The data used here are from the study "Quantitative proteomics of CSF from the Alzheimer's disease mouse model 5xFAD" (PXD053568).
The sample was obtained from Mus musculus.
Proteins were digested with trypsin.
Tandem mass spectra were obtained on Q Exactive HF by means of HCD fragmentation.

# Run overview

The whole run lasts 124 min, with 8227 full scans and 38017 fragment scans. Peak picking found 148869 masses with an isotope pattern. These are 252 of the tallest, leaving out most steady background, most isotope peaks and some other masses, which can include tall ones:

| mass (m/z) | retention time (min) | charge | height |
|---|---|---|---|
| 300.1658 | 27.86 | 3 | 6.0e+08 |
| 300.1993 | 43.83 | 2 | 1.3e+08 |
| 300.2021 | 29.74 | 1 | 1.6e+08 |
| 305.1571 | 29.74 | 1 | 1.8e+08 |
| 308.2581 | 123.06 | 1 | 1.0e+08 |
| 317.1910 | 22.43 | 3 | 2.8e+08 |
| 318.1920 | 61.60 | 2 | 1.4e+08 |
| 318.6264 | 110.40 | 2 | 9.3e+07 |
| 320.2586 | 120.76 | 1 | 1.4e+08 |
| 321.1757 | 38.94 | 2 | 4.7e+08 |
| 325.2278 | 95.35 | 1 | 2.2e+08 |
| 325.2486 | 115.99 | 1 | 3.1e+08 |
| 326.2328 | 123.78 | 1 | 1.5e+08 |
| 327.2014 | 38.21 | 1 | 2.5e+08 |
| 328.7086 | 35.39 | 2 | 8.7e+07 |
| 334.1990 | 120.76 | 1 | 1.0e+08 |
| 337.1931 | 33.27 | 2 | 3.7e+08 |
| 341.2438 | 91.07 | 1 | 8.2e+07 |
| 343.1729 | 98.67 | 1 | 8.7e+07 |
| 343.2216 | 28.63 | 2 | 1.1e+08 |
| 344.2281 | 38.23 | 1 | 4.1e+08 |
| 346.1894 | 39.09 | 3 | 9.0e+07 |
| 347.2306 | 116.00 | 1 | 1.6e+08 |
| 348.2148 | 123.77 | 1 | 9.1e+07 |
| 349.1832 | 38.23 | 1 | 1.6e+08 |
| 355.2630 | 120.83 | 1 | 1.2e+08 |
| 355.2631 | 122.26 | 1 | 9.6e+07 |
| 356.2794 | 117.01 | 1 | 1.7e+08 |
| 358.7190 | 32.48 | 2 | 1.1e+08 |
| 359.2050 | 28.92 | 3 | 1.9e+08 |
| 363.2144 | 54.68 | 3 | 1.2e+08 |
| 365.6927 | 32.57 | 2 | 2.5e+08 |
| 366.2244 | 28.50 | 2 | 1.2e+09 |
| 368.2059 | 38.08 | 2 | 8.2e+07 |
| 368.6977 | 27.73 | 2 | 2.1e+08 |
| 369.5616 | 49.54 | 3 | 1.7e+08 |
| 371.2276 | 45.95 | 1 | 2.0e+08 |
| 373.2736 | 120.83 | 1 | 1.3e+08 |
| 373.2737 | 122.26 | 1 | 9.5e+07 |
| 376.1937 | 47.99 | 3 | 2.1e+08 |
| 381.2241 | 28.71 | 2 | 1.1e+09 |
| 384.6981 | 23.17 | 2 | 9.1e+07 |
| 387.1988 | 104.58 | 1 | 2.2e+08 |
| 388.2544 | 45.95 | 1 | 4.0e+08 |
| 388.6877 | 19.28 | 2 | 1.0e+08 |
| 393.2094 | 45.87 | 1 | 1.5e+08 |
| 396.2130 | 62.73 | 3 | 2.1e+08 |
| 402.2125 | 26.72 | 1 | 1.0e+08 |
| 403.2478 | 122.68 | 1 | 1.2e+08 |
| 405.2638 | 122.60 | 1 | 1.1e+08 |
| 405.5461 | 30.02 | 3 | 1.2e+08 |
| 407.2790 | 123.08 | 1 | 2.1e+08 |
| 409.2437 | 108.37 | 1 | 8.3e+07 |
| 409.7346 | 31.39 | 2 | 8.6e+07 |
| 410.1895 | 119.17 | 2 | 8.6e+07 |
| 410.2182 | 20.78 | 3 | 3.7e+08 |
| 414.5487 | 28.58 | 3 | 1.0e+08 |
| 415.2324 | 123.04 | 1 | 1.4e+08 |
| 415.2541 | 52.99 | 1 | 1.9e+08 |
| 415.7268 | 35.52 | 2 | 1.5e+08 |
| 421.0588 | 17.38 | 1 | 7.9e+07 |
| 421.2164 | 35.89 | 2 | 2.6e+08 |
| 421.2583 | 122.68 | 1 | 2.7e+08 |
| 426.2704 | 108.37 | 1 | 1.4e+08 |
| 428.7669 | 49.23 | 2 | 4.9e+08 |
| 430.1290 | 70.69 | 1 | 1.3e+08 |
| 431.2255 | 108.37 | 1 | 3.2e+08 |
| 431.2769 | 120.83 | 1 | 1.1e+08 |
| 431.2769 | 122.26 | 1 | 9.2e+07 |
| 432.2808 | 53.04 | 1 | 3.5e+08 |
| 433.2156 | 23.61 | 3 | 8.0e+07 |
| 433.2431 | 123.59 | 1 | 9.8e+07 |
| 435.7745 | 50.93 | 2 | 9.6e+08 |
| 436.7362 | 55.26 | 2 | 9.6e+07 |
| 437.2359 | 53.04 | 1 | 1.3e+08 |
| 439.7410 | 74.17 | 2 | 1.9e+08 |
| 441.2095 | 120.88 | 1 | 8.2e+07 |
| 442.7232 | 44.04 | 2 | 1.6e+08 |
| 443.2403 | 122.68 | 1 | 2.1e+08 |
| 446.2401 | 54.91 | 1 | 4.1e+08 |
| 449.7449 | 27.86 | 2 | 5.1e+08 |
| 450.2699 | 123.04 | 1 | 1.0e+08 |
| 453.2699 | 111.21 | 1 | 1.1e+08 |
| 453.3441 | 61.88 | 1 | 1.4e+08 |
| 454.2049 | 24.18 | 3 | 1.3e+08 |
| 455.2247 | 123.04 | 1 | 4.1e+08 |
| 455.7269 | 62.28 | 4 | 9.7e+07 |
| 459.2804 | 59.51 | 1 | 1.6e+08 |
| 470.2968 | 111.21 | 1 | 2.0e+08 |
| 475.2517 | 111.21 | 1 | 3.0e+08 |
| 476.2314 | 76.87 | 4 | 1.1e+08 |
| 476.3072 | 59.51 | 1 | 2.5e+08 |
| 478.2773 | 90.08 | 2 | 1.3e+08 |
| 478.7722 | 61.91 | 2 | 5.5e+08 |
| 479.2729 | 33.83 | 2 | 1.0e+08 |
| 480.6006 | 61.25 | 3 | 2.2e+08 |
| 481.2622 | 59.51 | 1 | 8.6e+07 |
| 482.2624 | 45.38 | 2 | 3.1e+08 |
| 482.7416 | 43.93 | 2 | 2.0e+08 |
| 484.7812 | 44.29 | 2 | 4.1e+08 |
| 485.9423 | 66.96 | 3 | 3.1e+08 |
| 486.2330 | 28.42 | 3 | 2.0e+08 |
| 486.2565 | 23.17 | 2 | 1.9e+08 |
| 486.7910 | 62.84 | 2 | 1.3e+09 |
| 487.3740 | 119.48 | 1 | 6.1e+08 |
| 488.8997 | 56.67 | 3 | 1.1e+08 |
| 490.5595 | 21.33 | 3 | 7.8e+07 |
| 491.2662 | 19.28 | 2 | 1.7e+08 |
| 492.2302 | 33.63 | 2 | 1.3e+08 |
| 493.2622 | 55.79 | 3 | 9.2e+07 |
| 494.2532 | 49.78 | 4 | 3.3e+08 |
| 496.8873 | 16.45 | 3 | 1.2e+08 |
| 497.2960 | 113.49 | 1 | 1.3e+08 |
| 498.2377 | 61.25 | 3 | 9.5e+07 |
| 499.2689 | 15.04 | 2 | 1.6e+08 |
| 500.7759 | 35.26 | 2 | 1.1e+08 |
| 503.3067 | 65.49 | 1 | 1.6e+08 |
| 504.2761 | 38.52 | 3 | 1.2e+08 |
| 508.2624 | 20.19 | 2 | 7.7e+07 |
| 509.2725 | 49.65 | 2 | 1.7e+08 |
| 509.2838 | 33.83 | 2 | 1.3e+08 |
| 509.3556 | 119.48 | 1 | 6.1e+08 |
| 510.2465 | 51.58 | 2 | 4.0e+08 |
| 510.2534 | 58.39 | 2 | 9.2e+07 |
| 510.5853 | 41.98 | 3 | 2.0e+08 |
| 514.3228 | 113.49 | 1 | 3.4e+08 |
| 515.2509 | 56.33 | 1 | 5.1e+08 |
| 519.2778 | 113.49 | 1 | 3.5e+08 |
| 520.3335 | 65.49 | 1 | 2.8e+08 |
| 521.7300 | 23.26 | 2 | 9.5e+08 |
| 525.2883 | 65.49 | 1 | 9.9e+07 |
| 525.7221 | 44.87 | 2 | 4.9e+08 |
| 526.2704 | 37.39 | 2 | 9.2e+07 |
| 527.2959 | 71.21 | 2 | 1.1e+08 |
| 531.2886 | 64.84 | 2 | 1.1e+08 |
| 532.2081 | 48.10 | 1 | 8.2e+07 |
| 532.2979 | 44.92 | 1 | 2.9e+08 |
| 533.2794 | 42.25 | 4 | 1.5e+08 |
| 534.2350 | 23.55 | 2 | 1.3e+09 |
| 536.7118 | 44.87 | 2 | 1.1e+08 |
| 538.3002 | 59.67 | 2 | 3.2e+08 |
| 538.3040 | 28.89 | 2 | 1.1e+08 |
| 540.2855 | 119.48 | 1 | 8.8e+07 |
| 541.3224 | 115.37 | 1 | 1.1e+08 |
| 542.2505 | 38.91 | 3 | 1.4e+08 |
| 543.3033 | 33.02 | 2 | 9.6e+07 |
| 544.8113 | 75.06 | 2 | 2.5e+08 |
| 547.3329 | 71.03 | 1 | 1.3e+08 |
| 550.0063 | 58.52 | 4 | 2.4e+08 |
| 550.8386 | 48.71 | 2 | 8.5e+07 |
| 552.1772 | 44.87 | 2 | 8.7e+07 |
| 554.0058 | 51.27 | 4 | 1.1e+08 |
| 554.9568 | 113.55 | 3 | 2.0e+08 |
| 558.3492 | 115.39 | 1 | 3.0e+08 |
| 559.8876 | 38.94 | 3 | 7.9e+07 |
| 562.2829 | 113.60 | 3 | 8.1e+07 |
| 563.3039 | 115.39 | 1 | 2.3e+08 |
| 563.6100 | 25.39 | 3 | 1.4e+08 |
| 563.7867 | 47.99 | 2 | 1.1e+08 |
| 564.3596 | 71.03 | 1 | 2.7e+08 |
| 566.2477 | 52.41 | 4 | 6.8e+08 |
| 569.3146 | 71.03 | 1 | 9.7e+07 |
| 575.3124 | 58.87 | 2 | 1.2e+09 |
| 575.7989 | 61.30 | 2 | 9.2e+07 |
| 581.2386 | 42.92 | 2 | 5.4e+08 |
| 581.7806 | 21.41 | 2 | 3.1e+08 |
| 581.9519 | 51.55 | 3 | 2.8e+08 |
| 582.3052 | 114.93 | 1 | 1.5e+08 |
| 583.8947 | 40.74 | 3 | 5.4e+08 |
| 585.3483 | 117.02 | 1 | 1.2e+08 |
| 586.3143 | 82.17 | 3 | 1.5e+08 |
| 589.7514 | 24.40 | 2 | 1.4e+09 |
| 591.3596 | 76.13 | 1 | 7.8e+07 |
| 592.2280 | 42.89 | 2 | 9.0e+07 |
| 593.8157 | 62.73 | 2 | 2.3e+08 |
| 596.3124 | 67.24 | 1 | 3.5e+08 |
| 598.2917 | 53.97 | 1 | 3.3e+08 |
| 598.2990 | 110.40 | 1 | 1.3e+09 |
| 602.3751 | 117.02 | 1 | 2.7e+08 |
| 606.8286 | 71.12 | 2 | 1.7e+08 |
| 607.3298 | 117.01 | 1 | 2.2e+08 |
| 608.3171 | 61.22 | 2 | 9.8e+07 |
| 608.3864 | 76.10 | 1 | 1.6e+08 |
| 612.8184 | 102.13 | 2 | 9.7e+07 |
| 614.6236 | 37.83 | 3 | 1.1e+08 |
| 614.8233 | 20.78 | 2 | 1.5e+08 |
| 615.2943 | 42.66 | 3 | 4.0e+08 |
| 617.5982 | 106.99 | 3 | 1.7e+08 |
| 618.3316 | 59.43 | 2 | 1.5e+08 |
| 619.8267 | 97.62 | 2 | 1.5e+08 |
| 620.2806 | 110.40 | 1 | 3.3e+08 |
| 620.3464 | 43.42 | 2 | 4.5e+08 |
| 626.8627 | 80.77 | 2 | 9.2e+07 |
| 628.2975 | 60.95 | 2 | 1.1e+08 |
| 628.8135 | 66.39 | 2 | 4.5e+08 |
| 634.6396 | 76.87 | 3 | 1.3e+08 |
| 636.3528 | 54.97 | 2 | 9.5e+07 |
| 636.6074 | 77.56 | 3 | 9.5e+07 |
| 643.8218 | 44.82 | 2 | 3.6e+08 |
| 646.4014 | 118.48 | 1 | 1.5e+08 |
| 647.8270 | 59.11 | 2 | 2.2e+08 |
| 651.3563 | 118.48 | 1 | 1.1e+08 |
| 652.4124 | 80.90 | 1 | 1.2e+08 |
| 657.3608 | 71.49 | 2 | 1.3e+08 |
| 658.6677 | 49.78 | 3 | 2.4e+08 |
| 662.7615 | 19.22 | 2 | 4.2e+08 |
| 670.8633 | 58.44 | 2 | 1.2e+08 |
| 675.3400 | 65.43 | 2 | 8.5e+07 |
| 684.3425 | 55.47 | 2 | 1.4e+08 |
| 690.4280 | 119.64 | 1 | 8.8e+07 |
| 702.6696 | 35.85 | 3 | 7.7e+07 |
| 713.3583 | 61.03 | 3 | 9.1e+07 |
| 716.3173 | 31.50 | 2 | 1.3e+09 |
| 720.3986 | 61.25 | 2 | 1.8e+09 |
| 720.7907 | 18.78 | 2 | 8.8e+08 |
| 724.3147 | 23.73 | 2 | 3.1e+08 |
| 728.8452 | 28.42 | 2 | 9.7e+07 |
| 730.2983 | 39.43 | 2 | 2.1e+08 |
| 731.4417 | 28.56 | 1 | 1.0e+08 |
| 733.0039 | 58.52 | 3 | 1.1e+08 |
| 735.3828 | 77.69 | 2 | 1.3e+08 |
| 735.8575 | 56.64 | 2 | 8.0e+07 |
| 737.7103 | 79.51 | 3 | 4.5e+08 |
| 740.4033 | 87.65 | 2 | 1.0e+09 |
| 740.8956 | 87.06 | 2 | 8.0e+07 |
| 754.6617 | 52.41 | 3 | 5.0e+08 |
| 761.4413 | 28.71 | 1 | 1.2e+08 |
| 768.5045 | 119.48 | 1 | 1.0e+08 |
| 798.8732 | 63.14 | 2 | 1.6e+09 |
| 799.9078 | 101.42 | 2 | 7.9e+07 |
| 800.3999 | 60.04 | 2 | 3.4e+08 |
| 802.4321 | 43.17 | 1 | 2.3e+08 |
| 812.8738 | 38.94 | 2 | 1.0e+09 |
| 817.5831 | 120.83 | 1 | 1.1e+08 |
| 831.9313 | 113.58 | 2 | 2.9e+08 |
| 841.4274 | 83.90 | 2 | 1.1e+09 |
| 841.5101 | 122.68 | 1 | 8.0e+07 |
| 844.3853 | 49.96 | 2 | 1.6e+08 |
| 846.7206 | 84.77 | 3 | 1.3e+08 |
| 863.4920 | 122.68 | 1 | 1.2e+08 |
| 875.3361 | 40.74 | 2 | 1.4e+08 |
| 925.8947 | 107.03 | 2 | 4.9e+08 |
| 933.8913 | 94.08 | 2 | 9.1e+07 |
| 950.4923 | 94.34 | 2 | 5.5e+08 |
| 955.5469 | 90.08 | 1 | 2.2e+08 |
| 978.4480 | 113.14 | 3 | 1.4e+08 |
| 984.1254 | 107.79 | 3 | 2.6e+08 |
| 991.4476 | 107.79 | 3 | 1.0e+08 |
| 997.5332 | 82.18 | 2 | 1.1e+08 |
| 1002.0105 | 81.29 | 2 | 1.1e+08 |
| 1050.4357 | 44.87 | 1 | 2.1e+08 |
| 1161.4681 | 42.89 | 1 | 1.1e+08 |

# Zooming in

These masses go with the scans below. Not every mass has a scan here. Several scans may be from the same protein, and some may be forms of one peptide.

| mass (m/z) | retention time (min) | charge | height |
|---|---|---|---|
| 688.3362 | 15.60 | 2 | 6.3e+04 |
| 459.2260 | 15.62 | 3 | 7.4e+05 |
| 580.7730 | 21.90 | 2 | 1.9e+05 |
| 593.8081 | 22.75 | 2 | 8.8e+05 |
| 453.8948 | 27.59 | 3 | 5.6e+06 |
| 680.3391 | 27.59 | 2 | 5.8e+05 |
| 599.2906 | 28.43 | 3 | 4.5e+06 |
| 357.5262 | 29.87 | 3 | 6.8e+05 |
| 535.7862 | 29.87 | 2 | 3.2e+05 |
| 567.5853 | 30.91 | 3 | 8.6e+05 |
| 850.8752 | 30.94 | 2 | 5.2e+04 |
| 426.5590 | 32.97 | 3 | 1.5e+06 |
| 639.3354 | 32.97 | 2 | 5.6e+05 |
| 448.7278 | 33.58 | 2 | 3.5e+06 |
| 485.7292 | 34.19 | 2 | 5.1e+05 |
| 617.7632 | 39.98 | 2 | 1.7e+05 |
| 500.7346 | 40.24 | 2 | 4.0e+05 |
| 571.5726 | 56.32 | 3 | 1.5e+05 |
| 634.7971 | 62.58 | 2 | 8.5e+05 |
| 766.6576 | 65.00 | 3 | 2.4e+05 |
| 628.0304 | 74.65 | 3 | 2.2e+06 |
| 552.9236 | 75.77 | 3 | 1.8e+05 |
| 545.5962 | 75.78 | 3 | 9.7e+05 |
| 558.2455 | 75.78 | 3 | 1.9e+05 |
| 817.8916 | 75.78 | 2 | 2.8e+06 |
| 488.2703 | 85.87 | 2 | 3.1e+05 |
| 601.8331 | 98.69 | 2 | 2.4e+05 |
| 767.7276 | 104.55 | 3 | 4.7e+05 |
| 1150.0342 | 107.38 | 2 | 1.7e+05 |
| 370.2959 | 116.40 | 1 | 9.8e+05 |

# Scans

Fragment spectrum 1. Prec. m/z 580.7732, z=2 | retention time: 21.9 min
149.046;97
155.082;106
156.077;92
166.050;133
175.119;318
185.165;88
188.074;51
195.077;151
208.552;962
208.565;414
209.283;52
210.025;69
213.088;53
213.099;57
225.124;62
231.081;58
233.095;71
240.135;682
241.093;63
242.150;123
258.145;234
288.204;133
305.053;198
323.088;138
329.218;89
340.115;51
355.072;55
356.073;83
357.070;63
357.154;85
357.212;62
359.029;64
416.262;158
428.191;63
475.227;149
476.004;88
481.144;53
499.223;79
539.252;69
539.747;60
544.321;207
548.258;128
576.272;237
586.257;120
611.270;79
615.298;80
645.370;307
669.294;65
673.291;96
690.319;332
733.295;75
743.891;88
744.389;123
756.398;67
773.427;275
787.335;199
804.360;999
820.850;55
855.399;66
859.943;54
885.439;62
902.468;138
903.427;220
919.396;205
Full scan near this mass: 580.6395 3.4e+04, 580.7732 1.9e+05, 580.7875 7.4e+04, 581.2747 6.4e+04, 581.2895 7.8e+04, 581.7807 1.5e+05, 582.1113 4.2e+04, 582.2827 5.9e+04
What it could be:
- LQSVM(ox)SAAGSGH 0.90
Source protein: Platelet-activating factor acetylhydrolase (Pla2g7, Q60963)
Peak labels: 156.077 y1, 213.099 y2, 357.154 y4, 428.191 y5, 499.223 y6, 586.257 y7, 733.295 y8, 919.396 y10, 242.150 b2, 669.294 y8-CH4SO, 855.399 y10-CH4SO, 225.124 b2-NH3

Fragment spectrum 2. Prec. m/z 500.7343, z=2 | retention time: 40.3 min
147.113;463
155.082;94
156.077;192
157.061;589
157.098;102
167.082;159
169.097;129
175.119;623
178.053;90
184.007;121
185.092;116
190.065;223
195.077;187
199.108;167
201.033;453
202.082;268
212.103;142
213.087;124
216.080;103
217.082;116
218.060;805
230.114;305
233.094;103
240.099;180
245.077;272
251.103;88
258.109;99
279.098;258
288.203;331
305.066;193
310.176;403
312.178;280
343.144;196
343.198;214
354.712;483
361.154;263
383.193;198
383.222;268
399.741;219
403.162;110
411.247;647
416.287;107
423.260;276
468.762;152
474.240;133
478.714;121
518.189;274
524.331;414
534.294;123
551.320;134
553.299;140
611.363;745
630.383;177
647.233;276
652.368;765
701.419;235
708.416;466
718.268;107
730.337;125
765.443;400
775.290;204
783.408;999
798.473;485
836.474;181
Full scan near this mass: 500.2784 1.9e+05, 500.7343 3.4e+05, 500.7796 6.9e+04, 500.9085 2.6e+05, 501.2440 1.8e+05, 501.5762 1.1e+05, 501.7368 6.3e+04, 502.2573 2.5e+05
What it could be:
- GC(cam)MTQLYK 0.99
Source protein: Plasma kallikrein (Klkb1, P26262)
Peak labels: 147.113 y1, 310.176 y2, 423.260 y3, 551.320 y4, 652.368 y5, 783.408 y6, 218.060 b2, 534.294 y4-NH3, 190.065 a2, 343.144 MTQ-H2O internal, 343.198 TQL internal, 361.154 MTQ internal, 474.240 MTQL internal

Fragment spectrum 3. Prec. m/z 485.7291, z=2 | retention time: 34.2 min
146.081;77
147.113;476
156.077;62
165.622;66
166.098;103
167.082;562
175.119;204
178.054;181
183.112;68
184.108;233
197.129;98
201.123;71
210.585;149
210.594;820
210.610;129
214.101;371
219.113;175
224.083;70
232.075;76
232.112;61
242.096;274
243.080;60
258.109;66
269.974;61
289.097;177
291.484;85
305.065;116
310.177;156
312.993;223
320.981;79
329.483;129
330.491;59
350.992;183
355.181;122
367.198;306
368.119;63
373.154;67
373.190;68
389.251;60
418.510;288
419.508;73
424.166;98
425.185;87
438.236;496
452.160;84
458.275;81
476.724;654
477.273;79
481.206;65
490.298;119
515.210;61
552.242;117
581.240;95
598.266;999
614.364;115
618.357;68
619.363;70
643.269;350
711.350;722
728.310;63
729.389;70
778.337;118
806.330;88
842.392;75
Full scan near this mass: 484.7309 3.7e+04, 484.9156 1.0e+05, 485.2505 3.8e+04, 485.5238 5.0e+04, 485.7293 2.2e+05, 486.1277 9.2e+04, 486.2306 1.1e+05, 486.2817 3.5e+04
What it could be:
- QMIC(cam)AGYK 0.99
Source protein: Plasma kallikrein (Klkb1, P26262)
Peak labels: 147.113 y1, 310.177 y2, 367.198 y3, 438.236 y4, 598.266 y5, 711.350 y6, 842.392 y7, 373.190 b3, 581.240 y5-NH3, 242.096 b2-H2O, 243.080 b2-NH3, 355.181 b3-H2O, 515.210 b4-H2O, 643.269 b6-H2O, 806.330 b7-H2O, 232.112 a2, 476.724 precursor-H2O 2+, 232.075 C(cam)A internal, 289.097 C(cam)AG internal, 452.160 C(cam)AGY internal

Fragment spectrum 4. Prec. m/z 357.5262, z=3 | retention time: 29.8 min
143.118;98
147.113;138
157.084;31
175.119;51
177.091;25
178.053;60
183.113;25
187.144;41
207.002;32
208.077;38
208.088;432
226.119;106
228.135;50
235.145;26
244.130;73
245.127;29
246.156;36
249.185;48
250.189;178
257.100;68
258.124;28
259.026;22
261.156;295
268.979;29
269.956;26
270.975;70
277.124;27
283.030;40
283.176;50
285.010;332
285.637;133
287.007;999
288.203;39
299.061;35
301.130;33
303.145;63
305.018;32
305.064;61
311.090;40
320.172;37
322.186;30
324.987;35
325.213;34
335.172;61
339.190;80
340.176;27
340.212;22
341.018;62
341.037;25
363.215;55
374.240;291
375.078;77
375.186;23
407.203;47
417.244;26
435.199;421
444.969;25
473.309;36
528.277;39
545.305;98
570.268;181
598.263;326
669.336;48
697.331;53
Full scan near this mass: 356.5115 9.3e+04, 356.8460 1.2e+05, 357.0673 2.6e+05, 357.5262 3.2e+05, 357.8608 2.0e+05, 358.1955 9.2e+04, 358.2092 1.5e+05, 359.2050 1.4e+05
What it could be:
- YRDYVINK 0.99
Source protein: Plasma kallikrein (Klkb1, P26262)
Peak labels: 147.113 y1, 261.156 y2, 374.240 y3, 473.309 y4, 320.172 b2, 435.199 b3, 598.263 b4, 697.331 b5, 244.130 y2-NH3, 303.145 b2-NH3, 407.203 a3, 570.268 a4, 669.336 a5

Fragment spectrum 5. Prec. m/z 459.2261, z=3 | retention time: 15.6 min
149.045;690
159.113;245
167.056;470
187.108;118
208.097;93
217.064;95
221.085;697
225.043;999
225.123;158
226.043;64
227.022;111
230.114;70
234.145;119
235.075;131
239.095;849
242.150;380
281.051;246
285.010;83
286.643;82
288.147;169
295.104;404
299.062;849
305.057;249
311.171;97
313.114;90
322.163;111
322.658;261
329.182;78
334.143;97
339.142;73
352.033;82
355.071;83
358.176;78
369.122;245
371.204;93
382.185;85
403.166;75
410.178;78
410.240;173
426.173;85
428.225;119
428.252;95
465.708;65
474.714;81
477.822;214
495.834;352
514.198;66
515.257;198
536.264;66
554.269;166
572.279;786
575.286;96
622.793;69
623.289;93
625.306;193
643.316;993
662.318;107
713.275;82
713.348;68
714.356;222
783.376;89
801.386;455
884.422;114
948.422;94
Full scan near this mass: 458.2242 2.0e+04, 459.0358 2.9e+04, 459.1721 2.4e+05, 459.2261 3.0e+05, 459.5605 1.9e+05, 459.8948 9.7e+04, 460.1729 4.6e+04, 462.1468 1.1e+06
Compared with scan 1, this peptide measures about 215.12 Da heavier. The peaks in common include scan 1's b2. Moved by the same mass: scan 1's y1 to 371.204 (y3 here), y2 to 428.225 (y4 here), y4 to 572.279 (y6 here), y5 to 643.316 (y7 here), y6 to 714.356 (y8 here).
What it could be:
- LQSVM(ox)SAAGSGHSK 0.99
Source protein: Platelet-activating factor acetylhydrolase (Pla2g7, Q60963)
Peak labels: 234.145 y2, 371.204 y3, 428.225 y4, 515.257 y5, 572.279 y6, 286.643 y6 2+, 643.316 y7, 322.163 y7 2+, 714.356 y8, 801.386 y9, 948.422 y10, 474.714 y10 2+, 242.150 b2, 329.182 b3, 428.252 b4, 575.286 b5, 662.318 b6, 554.269 y6-H2O, 625.306 y7-H2O, 783.376 y9-H2O, 884.422 y10-CH4SO, 465.708 y10-H2O 2+, 622.793 y13-H2O 2+, 225.123 b2-NH3, 311.171 b3-H2O, 410.240 b4-H2O, 230.114 SAA internal, 334.143 SVM(ox) internal, 339.142 GSGH internal, 623.289 y13-H2O 2+ iso1

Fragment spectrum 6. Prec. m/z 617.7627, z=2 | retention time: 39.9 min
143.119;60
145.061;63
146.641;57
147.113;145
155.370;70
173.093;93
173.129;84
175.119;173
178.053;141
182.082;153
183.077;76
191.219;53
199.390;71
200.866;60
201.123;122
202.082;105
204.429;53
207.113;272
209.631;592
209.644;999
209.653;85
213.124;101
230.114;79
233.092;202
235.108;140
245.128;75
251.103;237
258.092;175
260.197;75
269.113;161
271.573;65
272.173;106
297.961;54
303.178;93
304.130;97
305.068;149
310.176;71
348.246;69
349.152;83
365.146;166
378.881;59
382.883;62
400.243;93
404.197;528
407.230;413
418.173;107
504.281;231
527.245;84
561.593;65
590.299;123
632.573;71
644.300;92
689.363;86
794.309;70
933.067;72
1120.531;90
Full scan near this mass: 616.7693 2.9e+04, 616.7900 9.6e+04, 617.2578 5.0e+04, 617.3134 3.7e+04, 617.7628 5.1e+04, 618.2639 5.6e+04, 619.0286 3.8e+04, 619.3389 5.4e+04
What it could be: unknown

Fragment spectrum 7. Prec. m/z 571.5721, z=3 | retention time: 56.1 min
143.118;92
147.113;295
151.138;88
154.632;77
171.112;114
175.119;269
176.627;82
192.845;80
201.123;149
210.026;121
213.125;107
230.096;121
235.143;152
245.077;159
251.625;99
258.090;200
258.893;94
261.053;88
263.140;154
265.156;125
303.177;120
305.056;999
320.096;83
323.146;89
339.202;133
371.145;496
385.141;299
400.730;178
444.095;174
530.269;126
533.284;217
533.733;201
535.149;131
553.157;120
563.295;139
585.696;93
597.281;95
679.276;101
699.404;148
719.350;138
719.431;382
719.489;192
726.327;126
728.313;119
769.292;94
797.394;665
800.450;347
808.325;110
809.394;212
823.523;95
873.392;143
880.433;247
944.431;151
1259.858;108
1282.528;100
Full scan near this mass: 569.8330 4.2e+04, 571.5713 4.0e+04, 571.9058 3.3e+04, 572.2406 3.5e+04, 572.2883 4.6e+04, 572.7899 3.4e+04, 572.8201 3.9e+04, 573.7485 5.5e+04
What it could be:
- PC(cam)VDC(cam)HAFEFM(ox)QR 0.99
Source protein: NELL2-interacting cell ontogeny regulator 1 (Nicol1, Q3UR78)
Peak labels: 175.119 y1, 303.177 y2, 597.281 y4, 726.327 y5, 873.392 y6, 944.431 y7, 728.313 y11 2+, 808.325 y12 2+, 258.090 b2, 385.141 b6 2+, 533.284 y4-CH4SO, 809.394 y6-CH4SO, 880.433 y7-CH4SO, 230.096 a2

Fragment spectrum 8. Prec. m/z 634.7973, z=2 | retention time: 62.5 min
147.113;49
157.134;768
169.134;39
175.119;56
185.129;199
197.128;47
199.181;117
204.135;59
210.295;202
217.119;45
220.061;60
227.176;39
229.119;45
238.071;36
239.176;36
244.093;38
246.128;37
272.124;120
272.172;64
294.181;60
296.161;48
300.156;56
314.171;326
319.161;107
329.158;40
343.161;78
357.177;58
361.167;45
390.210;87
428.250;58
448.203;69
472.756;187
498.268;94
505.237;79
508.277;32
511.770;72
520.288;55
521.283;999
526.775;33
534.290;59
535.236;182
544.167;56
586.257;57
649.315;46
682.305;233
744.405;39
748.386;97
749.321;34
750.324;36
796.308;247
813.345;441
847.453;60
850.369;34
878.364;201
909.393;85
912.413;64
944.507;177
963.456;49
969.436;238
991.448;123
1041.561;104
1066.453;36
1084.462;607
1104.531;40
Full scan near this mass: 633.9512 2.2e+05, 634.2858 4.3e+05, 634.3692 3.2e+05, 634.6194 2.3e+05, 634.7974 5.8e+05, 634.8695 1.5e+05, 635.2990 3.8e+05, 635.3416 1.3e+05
What it could be:
- AIDGVMFSEGDK 0.99
Source protein: Neural cell adhesion molecule 2 (Ncam2, O35136)
Peak labels: 147.113 y1, 319.161 y3, 448.203 y4, 535.236 y5, 682.305 y6, 813.345 y7, 912.413 y8, 969.436 y9, 1084.462 y10, 185.129 b2, 300.156 b3, 357.177 b4, 1066.453 y10-H2O, 157.134 a2, 229.119 ID internal, 272.124 DGV internal
Apparently also in the isolation window: ADRDQYELLC(cam)MDNTR, charge 3, m/z 633.95; its peaks: 175.119 y1, 390.210 y3, 505.237 y4, 586.257 b5, 749.321 b6, 796.308 y6, 878.364 b7, 909.393 y7, 991.448 b8, 1104.531 b9

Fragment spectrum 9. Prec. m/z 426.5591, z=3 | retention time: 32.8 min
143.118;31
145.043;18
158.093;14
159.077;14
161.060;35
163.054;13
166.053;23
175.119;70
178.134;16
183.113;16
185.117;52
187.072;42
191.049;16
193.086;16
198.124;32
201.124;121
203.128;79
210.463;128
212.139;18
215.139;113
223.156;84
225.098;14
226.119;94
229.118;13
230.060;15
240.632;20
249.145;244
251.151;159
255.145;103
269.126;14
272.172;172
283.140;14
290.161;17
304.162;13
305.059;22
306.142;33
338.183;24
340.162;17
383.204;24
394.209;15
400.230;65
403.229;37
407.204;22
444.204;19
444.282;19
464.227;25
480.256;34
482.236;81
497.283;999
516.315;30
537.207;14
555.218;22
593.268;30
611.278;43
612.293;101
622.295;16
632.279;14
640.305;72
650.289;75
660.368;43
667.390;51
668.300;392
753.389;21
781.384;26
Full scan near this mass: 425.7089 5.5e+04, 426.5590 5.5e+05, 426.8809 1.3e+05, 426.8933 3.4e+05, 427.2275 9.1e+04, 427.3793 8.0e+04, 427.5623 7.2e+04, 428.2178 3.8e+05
What it could be:
- HLSSGEGLPQPR 0.99
Source protein: Neural proliferation differentiation and control protein 1 (Npdc1, Q64322)
Peak labels: 175.119 y1, 272.172 y2, 400.230 y3, 497.283 y4, 249.145 y4 2+, 667.390 y6, 251.151 b2, 338.183 b3, 482.236 b5, 611.278 b6, 306.142 b6 2+, 668.300 b7, 781.384 b8, 158.093 y1-NH3, 255.145 y2-NH3, 383.204 y3-NH3, 480.256 y4-NH3, 240.632 y4-NH3 2+, 407.204 b4-H2O, 464.227 b5-H2O, 593.268 b6-H2O, 650.289 b7-H2O, 223.156 a2, 640.305 a7, 753.389 a8, 159.077 GE-CO internal, 183.113 LS-H2O internal, 187.072 GE internal, 198.124 PQ-CO internal, 201.124 LS internal, 226.119 PQ internal

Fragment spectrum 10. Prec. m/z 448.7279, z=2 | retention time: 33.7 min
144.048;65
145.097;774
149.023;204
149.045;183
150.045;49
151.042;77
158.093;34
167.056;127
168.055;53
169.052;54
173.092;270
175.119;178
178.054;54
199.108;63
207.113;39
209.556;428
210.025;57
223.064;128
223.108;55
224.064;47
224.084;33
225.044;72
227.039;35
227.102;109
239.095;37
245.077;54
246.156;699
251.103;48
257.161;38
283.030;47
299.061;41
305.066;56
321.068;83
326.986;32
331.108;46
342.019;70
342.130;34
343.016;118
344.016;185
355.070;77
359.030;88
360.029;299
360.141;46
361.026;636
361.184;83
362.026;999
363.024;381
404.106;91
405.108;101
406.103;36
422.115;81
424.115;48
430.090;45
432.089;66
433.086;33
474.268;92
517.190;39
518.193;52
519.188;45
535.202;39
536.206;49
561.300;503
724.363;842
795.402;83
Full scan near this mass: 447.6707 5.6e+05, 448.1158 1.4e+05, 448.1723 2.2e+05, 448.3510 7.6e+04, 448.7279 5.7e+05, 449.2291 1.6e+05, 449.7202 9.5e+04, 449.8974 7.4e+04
What it could be:
- TAYSLDAR 0.99
Source protein: NELL2-interacting cell ontogeny regulator 1 (Nicol1, Q3UR78)
Peak labels: 175.119 y1, 246.156 y2, 361.184 y3, 474.268 y4, 561.300 y5, 724.363 y6, 795.402 y7, 173.092 b2, 158.093 y1-NH3, 145.097 a2

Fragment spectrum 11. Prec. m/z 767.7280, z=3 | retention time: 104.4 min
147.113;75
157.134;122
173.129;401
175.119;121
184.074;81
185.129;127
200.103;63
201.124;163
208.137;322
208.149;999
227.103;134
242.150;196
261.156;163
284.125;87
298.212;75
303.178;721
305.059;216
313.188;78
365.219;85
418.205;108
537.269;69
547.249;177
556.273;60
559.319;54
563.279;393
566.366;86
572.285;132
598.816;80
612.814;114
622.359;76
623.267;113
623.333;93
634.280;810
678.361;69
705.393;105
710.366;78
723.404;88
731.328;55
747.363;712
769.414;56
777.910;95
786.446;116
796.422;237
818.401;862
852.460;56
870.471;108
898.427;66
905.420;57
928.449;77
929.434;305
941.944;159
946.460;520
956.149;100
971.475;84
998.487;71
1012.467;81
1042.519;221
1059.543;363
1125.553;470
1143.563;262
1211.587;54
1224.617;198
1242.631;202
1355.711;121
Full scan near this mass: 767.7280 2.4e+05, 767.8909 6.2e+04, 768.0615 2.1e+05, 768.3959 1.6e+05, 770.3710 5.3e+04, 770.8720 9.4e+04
What it could be:
- IALMGHSFGGATVLQALSEDQR 0.99
Source protein: Platelet-activating factor acetylhydrolase (Pla2g7, Q60963)
Peak labels: 175.119 y1, 303.178 y2, 418.205 y3, 547.249 y4, 634.280 y5, 747.363 y6, 818.401 y7, 946.460 y8, 1059.543 y9, 185.129 b2, 298.212 b3, 623.333 b6, 710.366 b7, 971.475 b10, 1042.519 b11, 1143.563 b12, 572.285 b12 2+, 1242.631 b13, 1355.711 b14, 678.361 b14 2+, 777.910 b16 2+, 928.449 y8-H2O, 929.434 y8-NH3, 1125.553 b12-H2O, 563.279 b12-H2O 2+, 1224.617 b13-H2O, 612.814 b13-H2O 2+, 157.134 a2, 173.129 TV-CO internal, 200.103 QA internal, 201.124 TV internal, 242.150 LQ internal, 313.188 LQA internal

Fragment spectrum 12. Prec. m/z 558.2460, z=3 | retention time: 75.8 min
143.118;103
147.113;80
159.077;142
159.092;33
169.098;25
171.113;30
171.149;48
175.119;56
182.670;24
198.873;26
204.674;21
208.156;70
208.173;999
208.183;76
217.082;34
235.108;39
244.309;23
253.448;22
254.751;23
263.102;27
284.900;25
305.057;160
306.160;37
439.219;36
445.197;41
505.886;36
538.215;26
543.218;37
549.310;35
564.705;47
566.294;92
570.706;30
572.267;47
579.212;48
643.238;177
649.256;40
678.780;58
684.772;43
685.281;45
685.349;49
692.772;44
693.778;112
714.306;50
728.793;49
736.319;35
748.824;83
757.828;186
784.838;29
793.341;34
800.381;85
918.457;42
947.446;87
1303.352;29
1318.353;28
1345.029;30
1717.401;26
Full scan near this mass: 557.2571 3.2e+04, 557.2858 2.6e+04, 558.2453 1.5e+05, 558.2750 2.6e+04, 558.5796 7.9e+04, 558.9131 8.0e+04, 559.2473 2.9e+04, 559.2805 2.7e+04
What it could be:
- SASATYFFEDQVAAK and a calcium ion in place of two protons (+37.947 Da), position not fixed by the fragments 0.35
Source protein: Platelet-activating factor acetylhydrolase (Pla2g7, Q60963), if the peptide is right
Peak labels: 147.113 y1, 678.780 y11 2+, 714.306 y12 2+, 757.828 y13 2+, 793.341 y14 2+, 159.077 b2, 538.215 y9-NH3 2+, 748.824 y13-H2O 2+, 784.838 y14-NH3 2+

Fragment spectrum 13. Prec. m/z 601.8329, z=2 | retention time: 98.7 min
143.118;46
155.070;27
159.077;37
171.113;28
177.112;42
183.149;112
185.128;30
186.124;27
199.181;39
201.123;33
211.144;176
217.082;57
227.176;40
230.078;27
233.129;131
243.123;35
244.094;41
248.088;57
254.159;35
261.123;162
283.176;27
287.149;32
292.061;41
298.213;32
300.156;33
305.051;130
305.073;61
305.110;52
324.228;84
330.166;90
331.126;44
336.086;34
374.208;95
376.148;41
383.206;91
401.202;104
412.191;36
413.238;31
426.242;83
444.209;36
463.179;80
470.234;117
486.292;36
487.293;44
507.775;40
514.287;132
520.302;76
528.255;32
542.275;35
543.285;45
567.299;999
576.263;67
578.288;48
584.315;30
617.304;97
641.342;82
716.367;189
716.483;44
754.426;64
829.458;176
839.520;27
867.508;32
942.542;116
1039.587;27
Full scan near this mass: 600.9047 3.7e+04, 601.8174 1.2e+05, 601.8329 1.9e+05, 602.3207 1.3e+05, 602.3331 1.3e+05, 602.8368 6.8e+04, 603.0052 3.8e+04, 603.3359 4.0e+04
What it could be:
- YPLIVFSHGLG 0.99
Source protein: Platelet-activating factor acetylhydrolase (Pla2g7, Q60963)
Peak labels: 383.206 y4, 470.234 y5, 617.304 y6, 716.367 y7, 829.458 y8, 942.542 y9, 1039.587 y10, 520.302 y10 2+, 261.123 b2, 374.208 b3, 487.293 b4, 507.775 b9 2+, 171.113 y2-H2O, 233.129 a2, 324.228 PLI internal

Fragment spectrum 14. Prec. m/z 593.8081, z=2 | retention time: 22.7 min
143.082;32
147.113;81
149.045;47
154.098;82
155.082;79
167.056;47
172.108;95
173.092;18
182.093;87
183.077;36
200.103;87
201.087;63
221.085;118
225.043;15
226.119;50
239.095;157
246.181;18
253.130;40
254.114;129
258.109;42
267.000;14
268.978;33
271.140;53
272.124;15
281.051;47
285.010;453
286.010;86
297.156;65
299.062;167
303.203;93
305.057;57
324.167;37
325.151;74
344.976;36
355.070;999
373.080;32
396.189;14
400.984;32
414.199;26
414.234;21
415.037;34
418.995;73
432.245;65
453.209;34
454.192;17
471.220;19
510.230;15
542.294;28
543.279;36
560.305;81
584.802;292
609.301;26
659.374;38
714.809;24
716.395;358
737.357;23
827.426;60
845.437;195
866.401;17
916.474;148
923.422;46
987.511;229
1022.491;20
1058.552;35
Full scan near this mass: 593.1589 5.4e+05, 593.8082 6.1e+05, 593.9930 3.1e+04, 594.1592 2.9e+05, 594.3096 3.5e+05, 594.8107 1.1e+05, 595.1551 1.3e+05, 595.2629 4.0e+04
What it could be:
- QAAAEGVQEGVK 0.99
Source protein: Unique cartilage matrix-associated protein (Ucma, Q14BU0)
Peak labels: 147.113 y1, 246.181 y2, 303.203 y3, 432.245 y4, 560.305 y5, 659.374 y6, 716.395 y7, 845.437 y8, 916.474 y9, 987.511 y10, 1058.552 y11, 200.103 b2, 271.140 b3, 471.220 b5, 414.234 y4-H2O, 542.294 y5-H2O, 543.279 y5-NH3, 827.426 y8-H2O, 182.093 b2-H2O, 183.077 b2-NH3, 253.130 b3-H2O, 254.114 b3-NH3, 324.167 b4-H2O, 325.151 b4-NH3, 453.209 b5-H2O, 454.192 b5-NH3, 510.230 b6-H2O, 609.301 b7-H2O, 737.357 b8-H2O, 866.401 b9-H2O, 923.422 b10-H2O, 1022.491 b11-H2O, 172.108 a2, 584.802 precursor-H2O 2+, 143.082 AA internal, 173.092 AE-CO internal, 201.087 AE internal, 258.109 QE internal, 272.124 AAE internal, 414.199 EGVQ internal

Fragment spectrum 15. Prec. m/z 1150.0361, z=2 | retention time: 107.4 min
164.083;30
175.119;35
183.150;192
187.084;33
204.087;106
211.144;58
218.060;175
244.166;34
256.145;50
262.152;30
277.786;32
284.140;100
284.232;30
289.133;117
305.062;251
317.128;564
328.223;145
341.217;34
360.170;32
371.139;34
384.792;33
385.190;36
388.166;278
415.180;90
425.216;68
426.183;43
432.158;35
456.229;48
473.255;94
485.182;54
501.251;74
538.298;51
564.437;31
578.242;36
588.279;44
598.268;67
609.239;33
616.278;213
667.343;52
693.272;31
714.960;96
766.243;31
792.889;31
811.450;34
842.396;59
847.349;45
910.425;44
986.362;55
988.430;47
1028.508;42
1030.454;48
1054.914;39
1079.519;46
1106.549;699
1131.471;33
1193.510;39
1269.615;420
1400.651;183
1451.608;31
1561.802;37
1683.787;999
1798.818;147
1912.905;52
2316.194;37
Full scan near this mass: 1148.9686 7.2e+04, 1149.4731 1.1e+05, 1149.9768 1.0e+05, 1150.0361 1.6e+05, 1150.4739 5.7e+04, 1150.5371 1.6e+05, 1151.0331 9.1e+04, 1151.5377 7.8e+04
What it could be:
- C(cam)GVALDPWMYPVNEELYSR 0.99
Source protein: Platelet-activating factor acetylhydrolase (Pla2g7, Q60963)
Peak labels: 175.119 y1, 262.152 y2, 425.216 y3, 538.298 y4, 667.343 y5, 910.425 y7, 1106.549 y9, 1269.615 y10, 1400.651 y11, 1683.787 y13, 842.396 y13 2+, 1798.818 y14, 218.060 b2, 317.128 b3, 388.166 b4, 501.251 b5, 616.278 b6, 1030.454 b9, 1193.510 b10, 598.268 b6-H2O, 289.133 a3, 360.170 a4, 473.255 a5, 588.279 a6, 256.145 PW-CO internal, 284.140 PW internal, 341.217 GVAL internal, 415.180 PWM internal, 578.242 PWMY internal

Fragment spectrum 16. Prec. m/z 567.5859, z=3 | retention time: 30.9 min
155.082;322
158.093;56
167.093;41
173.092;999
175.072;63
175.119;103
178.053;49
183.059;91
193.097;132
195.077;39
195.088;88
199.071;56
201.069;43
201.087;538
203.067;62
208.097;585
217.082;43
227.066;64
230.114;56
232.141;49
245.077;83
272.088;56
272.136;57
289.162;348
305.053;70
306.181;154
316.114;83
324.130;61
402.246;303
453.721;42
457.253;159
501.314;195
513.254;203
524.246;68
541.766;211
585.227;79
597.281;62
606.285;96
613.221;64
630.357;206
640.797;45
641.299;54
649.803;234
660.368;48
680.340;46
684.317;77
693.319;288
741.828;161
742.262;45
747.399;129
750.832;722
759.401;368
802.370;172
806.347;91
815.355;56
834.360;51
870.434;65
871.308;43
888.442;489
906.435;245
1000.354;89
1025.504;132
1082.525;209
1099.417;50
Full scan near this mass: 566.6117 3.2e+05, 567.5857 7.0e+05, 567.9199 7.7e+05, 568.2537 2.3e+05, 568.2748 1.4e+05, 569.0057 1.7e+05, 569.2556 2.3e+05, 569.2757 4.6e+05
What it could be:
- AEDSSEGHEEEVLGGR 0.99
Source protein: Receptor-type tyrosine-protein phosphatase-like N (Ptprn, Q60673)
Peak labels: 175.119 y1, 232.141 y2, 289.162 y3, 402.246 y4, 501.314 y5, 630.357 y6, 759.401 y7, 888.442 y8, 1025.504 y9, 513.254 y9 2+, 1082.525 y10, 541.766 y10 2+, 606.285 y11 2+, 649.803 y12 2+, 693.319 y13 2+, 750.832 y14 2+, 815.355 y15 2+, 201.087 b2, 316.114 b3, 158.093 y1-NH3, 272.136 y3-NH3, 870.434 y8-H2O, 597.281 y11-H2O 2+, 640.797 y12-H2O 2+, 684.317 y13-H2O 2+, 741.828 y14-H2O 2+, 806.347 y15-H2O 2+, 173.092 a2, 167.093 GH-CO internal, 175.072 SS internal, 195.088 GH internal, 199.071 SE-H2O internal, 203.067 DS internal, 217.082 SE internal, 227.066 ED-H2O internal, 245.077 ED internal, 324.130 EGH internal, 641.299 y12-H2O 2+ iso1

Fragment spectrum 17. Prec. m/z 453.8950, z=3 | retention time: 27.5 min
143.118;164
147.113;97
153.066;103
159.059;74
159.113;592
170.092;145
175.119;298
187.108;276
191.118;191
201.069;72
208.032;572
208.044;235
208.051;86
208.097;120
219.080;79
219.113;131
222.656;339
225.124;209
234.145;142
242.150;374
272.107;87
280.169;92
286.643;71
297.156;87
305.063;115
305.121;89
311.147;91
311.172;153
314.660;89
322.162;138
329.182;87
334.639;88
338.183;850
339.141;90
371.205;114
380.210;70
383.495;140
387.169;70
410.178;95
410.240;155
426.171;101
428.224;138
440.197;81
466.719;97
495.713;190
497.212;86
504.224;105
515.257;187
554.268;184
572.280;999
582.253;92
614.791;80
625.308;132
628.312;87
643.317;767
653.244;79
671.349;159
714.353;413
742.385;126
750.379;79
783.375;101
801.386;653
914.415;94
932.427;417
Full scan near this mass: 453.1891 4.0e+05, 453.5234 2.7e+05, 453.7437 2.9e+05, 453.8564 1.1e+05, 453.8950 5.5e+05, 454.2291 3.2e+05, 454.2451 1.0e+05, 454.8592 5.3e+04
Compared with scan 5, this peptide measures about 15.99 Da lighter. Recurring here: that scan's y4, y5, y6, y6 2+, y7, y7 2+, y8 and y9. Moved by the same mass, divided by the ion's charge: that scan's y10 to 932.427, y10 2+ to 466.719.
What it could be:
- LQSVMSAAGSGHSK 0.99
Source protein: Platelet-activating factor acetylhydrolase (Pla2g7, Q60963)
Peak labels: 147.113 y1, 234.145 y2, 371.205 y3, 428.224 y4, 515.257 y5, 572.280 y6, 286.643 y6 2+, 643.317 y7, 322.162 y7 2+, 714.353 y8, 801.386 y9, 932.427 y10, 466.719 y10 2+, 242.150 b2, 329.182 b3, 554.268 y6-H2O, 625.308 y7-H2O, 783.375 y9-H2O, 914.415 y10-H2O, 614.791 y13-H2O 2+, 225.124 b2-NH3, 311.172 b3-H2O, 410.240 b4-H2O, 628.312 b6-H2O, 159.113 SV-CO internal, 187.108 SV internal, 201.069 MS-H2O internal, 219.080 MS internal, 339.141 GSGH internal

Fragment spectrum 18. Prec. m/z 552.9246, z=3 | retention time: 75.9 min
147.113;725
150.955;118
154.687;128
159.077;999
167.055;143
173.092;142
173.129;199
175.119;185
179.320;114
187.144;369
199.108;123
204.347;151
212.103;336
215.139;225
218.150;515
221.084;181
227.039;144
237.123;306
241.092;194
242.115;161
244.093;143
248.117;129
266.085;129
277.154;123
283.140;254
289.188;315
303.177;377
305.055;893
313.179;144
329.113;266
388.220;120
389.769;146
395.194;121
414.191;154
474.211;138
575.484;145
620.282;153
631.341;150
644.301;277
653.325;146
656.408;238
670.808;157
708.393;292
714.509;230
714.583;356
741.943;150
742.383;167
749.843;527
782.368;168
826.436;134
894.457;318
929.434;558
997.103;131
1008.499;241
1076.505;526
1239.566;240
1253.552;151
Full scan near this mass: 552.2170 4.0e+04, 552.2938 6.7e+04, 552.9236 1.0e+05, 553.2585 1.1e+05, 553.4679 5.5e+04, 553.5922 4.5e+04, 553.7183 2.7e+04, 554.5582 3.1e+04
What it could be:
- SASATYFFEDQVAAK + a sodium ion in place of a proton (+21.982 Da) (site open) 0.90
Source protein: Platelet-activating factor acetylhydrolase (Pla2g7, Q60963)
Peak labels: 147.113 y1, 218.150 y2, 289.188 y3, 631.341 y6, 782.368 y7, 929.434 y8, 1076.505 y9, 1239.566 y10, 620.282 y10 2+, 670.808 y11 2+, 749.843 y13 2+, 159.077 b2

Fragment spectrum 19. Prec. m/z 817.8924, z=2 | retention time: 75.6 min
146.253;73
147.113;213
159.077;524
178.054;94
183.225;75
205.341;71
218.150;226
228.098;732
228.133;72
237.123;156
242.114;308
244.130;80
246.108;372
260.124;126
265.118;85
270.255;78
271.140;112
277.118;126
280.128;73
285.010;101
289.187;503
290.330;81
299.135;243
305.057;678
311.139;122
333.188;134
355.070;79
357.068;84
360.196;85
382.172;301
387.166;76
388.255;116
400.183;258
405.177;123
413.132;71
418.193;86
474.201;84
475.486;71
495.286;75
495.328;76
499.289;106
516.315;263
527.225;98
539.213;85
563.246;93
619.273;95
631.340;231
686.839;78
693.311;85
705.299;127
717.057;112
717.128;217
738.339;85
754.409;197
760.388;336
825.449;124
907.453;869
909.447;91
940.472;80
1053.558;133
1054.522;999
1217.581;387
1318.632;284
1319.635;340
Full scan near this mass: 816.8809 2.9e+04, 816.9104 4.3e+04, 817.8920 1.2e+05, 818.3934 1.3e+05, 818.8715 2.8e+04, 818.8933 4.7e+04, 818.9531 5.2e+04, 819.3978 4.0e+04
Compared with scan 18, the neutral mass is about 21.98 Da lighter. The peaks in common include scan 18's b2, y1, y2, y3 and y6. Moved by the same mass: scan 18's y7 to 760.388, y8 to 907.453, y9 to 1054.522, y10 to 1217.581.
What it could be:
- SASATYFFEDQVAAK 0.99
Source protein: Platelet-activating factor acetylhydrolase (Pla2g7, Q60963)
Peak labels: 147.113 y1, 218.150 y2, 289.187 y3, 388.255 y4, 516.315 y5, 631.340 y6, 760.388 y7, 907.453 y8, 1054.522 y9, 1217.581 y10, 1318.632 y11, 159.077 b2, 246.108 b3, 418.193 b5, 499.289 y5-NH3, 228.098 b3-H2O, 299.135 b4-H2O, 400.183 b5-H2O, 563.246 b6-H2O, 228.133 QV internal, 237.123 TY-CO internal, 242.114 SAT-H2O internal, 260.124 SAT internal, 265.118 TY internal, 277.118 FE internal, 311.139 YF internal, 539.213 FFED internal, 1319.635 y11 iso1

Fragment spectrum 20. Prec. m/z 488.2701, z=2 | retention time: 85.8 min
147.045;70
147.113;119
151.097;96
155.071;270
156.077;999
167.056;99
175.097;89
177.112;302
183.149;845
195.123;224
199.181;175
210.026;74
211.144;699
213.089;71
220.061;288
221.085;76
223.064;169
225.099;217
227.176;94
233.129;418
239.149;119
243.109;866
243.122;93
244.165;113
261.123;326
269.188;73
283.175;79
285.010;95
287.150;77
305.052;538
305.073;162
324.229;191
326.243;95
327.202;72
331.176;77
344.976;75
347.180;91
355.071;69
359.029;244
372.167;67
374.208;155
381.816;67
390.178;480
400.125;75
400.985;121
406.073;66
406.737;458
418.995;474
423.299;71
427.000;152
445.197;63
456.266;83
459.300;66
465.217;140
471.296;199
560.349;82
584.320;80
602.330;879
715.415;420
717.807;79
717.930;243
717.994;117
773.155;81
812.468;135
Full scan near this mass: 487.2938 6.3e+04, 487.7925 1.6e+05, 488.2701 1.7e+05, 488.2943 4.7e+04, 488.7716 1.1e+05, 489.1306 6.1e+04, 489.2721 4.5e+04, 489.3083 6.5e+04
Relative to scan 13, this peptide measures about 227.13 Da lighter. The peaks in common include scan 13's b2 and b3. Shifted by that mass: that scan's y4 to 156.077 (y1 here), y5 to 243.109 (y2 here), y6 to 390.178 (y3 here), y8 to 602.330 (y5 here), y9 to 715.415 (y6 here).
What it could be:
- YPLIVFSH 0.99
Source protein: Platelet-activating factor acetylhydrolase (Pla2g7, Q60963)
Peak labels: 156.077 y1, 243.109 y2, 390.178 y3, 602.330 y5, 715.415 y6, 812.468 y7, 406.737 y7 2+, 261.123 b2, 374.208 b3, 225.099 y2-H2O, 372.167 y3-H2O, 584.320 y5-H2O, 233.129 a2, 183.149 PL-CO internal, 199.181 LI-CO internal, 211.144 PL internal, 227.176 LI internal, 324.229 PLI internal, 326.243 LIV internal, 423.299 PLIV internal

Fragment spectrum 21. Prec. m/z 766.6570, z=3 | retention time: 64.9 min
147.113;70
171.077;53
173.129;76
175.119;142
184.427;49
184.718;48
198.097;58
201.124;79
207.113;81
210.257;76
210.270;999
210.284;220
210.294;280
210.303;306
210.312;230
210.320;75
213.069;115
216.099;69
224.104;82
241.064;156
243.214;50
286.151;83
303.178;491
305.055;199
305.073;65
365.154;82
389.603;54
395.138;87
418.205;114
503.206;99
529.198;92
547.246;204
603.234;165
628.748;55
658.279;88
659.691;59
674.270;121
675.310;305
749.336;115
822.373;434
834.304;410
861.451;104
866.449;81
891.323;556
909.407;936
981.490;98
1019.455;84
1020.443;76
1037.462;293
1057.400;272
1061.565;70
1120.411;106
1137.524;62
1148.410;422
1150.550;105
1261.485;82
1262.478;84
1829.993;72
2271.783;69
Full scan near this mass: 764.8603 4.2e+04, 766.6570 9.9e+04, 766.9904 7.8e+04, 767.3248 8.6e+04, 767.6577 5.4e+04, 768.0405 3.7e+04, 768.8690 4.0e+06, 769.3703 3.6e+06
What it could be:
- C(pyrocam)PPGAHAC(cam)GPC(cam)LQSFQEDQR 0.75
Source protein: Neural proliferation differentiation and control protein 1 (Npdc1, Q64322), if the peptide is right
Peak labels: 175.119 y1, 303.178 y2, 418.205 y3, 547.246 y4, 675.310 y5, 822.373 y6, 909.407 y7, 1037.462 y8, 1150.550 y9, 241.064 b2, 395.138 b4, 603.234 b6, 674.270 b7, 834.304 b8, 891.323 b9, 1148.410 b11, 1261.485 b12, 286.151 y2-NH3, 658.279 y5-NH3, 1019.455 y8-H2O, 1020.443 y8-NH3, 213.069 a2, 1120.411 a11, 216.099 QS internal, 1262.478 b12 iso1

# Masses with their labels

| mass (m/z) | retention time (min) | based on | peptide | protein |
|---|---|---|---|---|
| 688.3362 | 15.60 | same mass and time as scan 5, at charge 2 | LQSVM(ox)SAAGSGHSK | Pla2g7 |
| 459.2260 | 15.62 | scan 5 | LQSVM(ox)SAAGSGHSK | Pla2g7 |
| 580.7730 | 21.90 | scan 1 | LQSVM(ox)SAAGSGH | Pla2g7 |
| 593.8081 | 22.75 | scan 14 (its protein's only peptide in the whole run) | QAAAEGVQEGVK | Ucma (rests on one peptide) |
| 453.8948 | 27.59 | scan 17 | LQSVMSAAGSGHSK | Pla2g7 |
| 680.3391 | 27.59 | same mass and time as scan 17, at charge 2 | LQSVMSAAGSGHSK | Pla2g7 |
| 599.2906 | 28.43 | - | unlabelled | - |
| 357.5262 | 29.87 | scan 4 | YRDYVINK | Klkb1 |
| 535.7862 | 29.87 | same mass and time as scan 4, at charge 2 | YRDYVINK | Klkb1 |
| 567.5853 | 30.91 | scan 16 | AEDSSEGHEEEVLGGR | Ptprn |
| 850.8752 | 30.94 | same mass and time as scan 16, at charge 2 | AEDSSEGHEEEVLGGR | Ptprn |
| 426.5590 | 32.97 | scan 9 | HLSSGEGLPQPR | Npdc1 |
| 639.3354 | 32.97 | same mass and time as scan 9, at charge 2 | HLSSGEGLPQPR | Npdc1 |
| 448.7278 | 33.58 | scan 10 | TAYSLDAR | Nicol1 |
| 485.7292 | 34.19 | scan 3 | QMIC(cam)AGYK | Klkb1 |
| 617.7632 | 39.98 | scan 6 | unlabelled | - |
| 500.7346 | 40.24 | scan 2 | GC(cam)MTQLYK | Klkb1 |
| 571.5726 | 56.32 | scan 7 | PC(cam)VDC(cam)HAFEFM(ox)QR | Nicol1 |
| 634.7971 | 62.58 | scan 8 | AIDGVMFSEGDK | Ncam2 |
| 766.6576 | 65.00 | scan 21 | C(pyrocam)PPGAHAC(cam)GPC(cam)LQSFQEDQR (uncertain) | Npdc1, if the peptide is right |
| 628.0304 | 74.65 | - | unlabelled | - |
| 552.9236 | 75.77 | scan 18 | SASATYFFEDQVAAK plus a sodium ion in place of a proton (+21.982 Da), site not determined | Pla2g7 |
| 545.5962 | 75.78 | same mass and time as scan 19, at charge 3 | SASATYFFEDQVAAK | Pla2g7 |
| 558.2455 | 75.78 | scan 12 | SASATYFFEDQVAAK with a calcium ion in place of two protons (+37.947 Da) (unlocalised) (only a guess) | Pla2g7, if the peptide is right |
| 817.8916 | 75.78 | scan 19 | SASATYFFEDQVAAK | Pla2g7 |
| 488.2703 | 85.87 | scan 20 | YPLIVFSH | Pla2g7 |
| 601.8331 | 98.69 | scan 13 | YPLIVFSHGLG | Pla2g7 |
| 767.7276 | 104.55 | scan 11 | IALMGHSFGGATVLQALSEDQR | Pla2g7 |
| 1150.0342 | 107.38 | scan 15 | C(cam)GVALDPWMYPVNEELYSR | Pla2g7 |
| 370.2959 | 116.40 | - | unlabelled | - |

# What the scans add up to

- Scans 1, 5, 11, 13, 15, 17, 18, 19 and 20: 7 peptides of Platelet-activating factor acetylhydrolase (Pla2g7, Q60963). These scans cover residues 41-54, 143-153, 182-196, 266-287 and 290-308 of its 440 residues. Scan 12 may belong here too.
- Scans 2, 3 and 4: 3 peptides of Plasma kallikrein (Klkb1, P26262). These scans cover residues 20-27 and 552-567 of its 638 residues.
- Scans 7 and 10: 2 peptides of NELL2-interacting cell ontogeny regulator 1 (Nicol1, Q3UR78). These scans cover residues 42-54 and 62-69 of its 90 residues.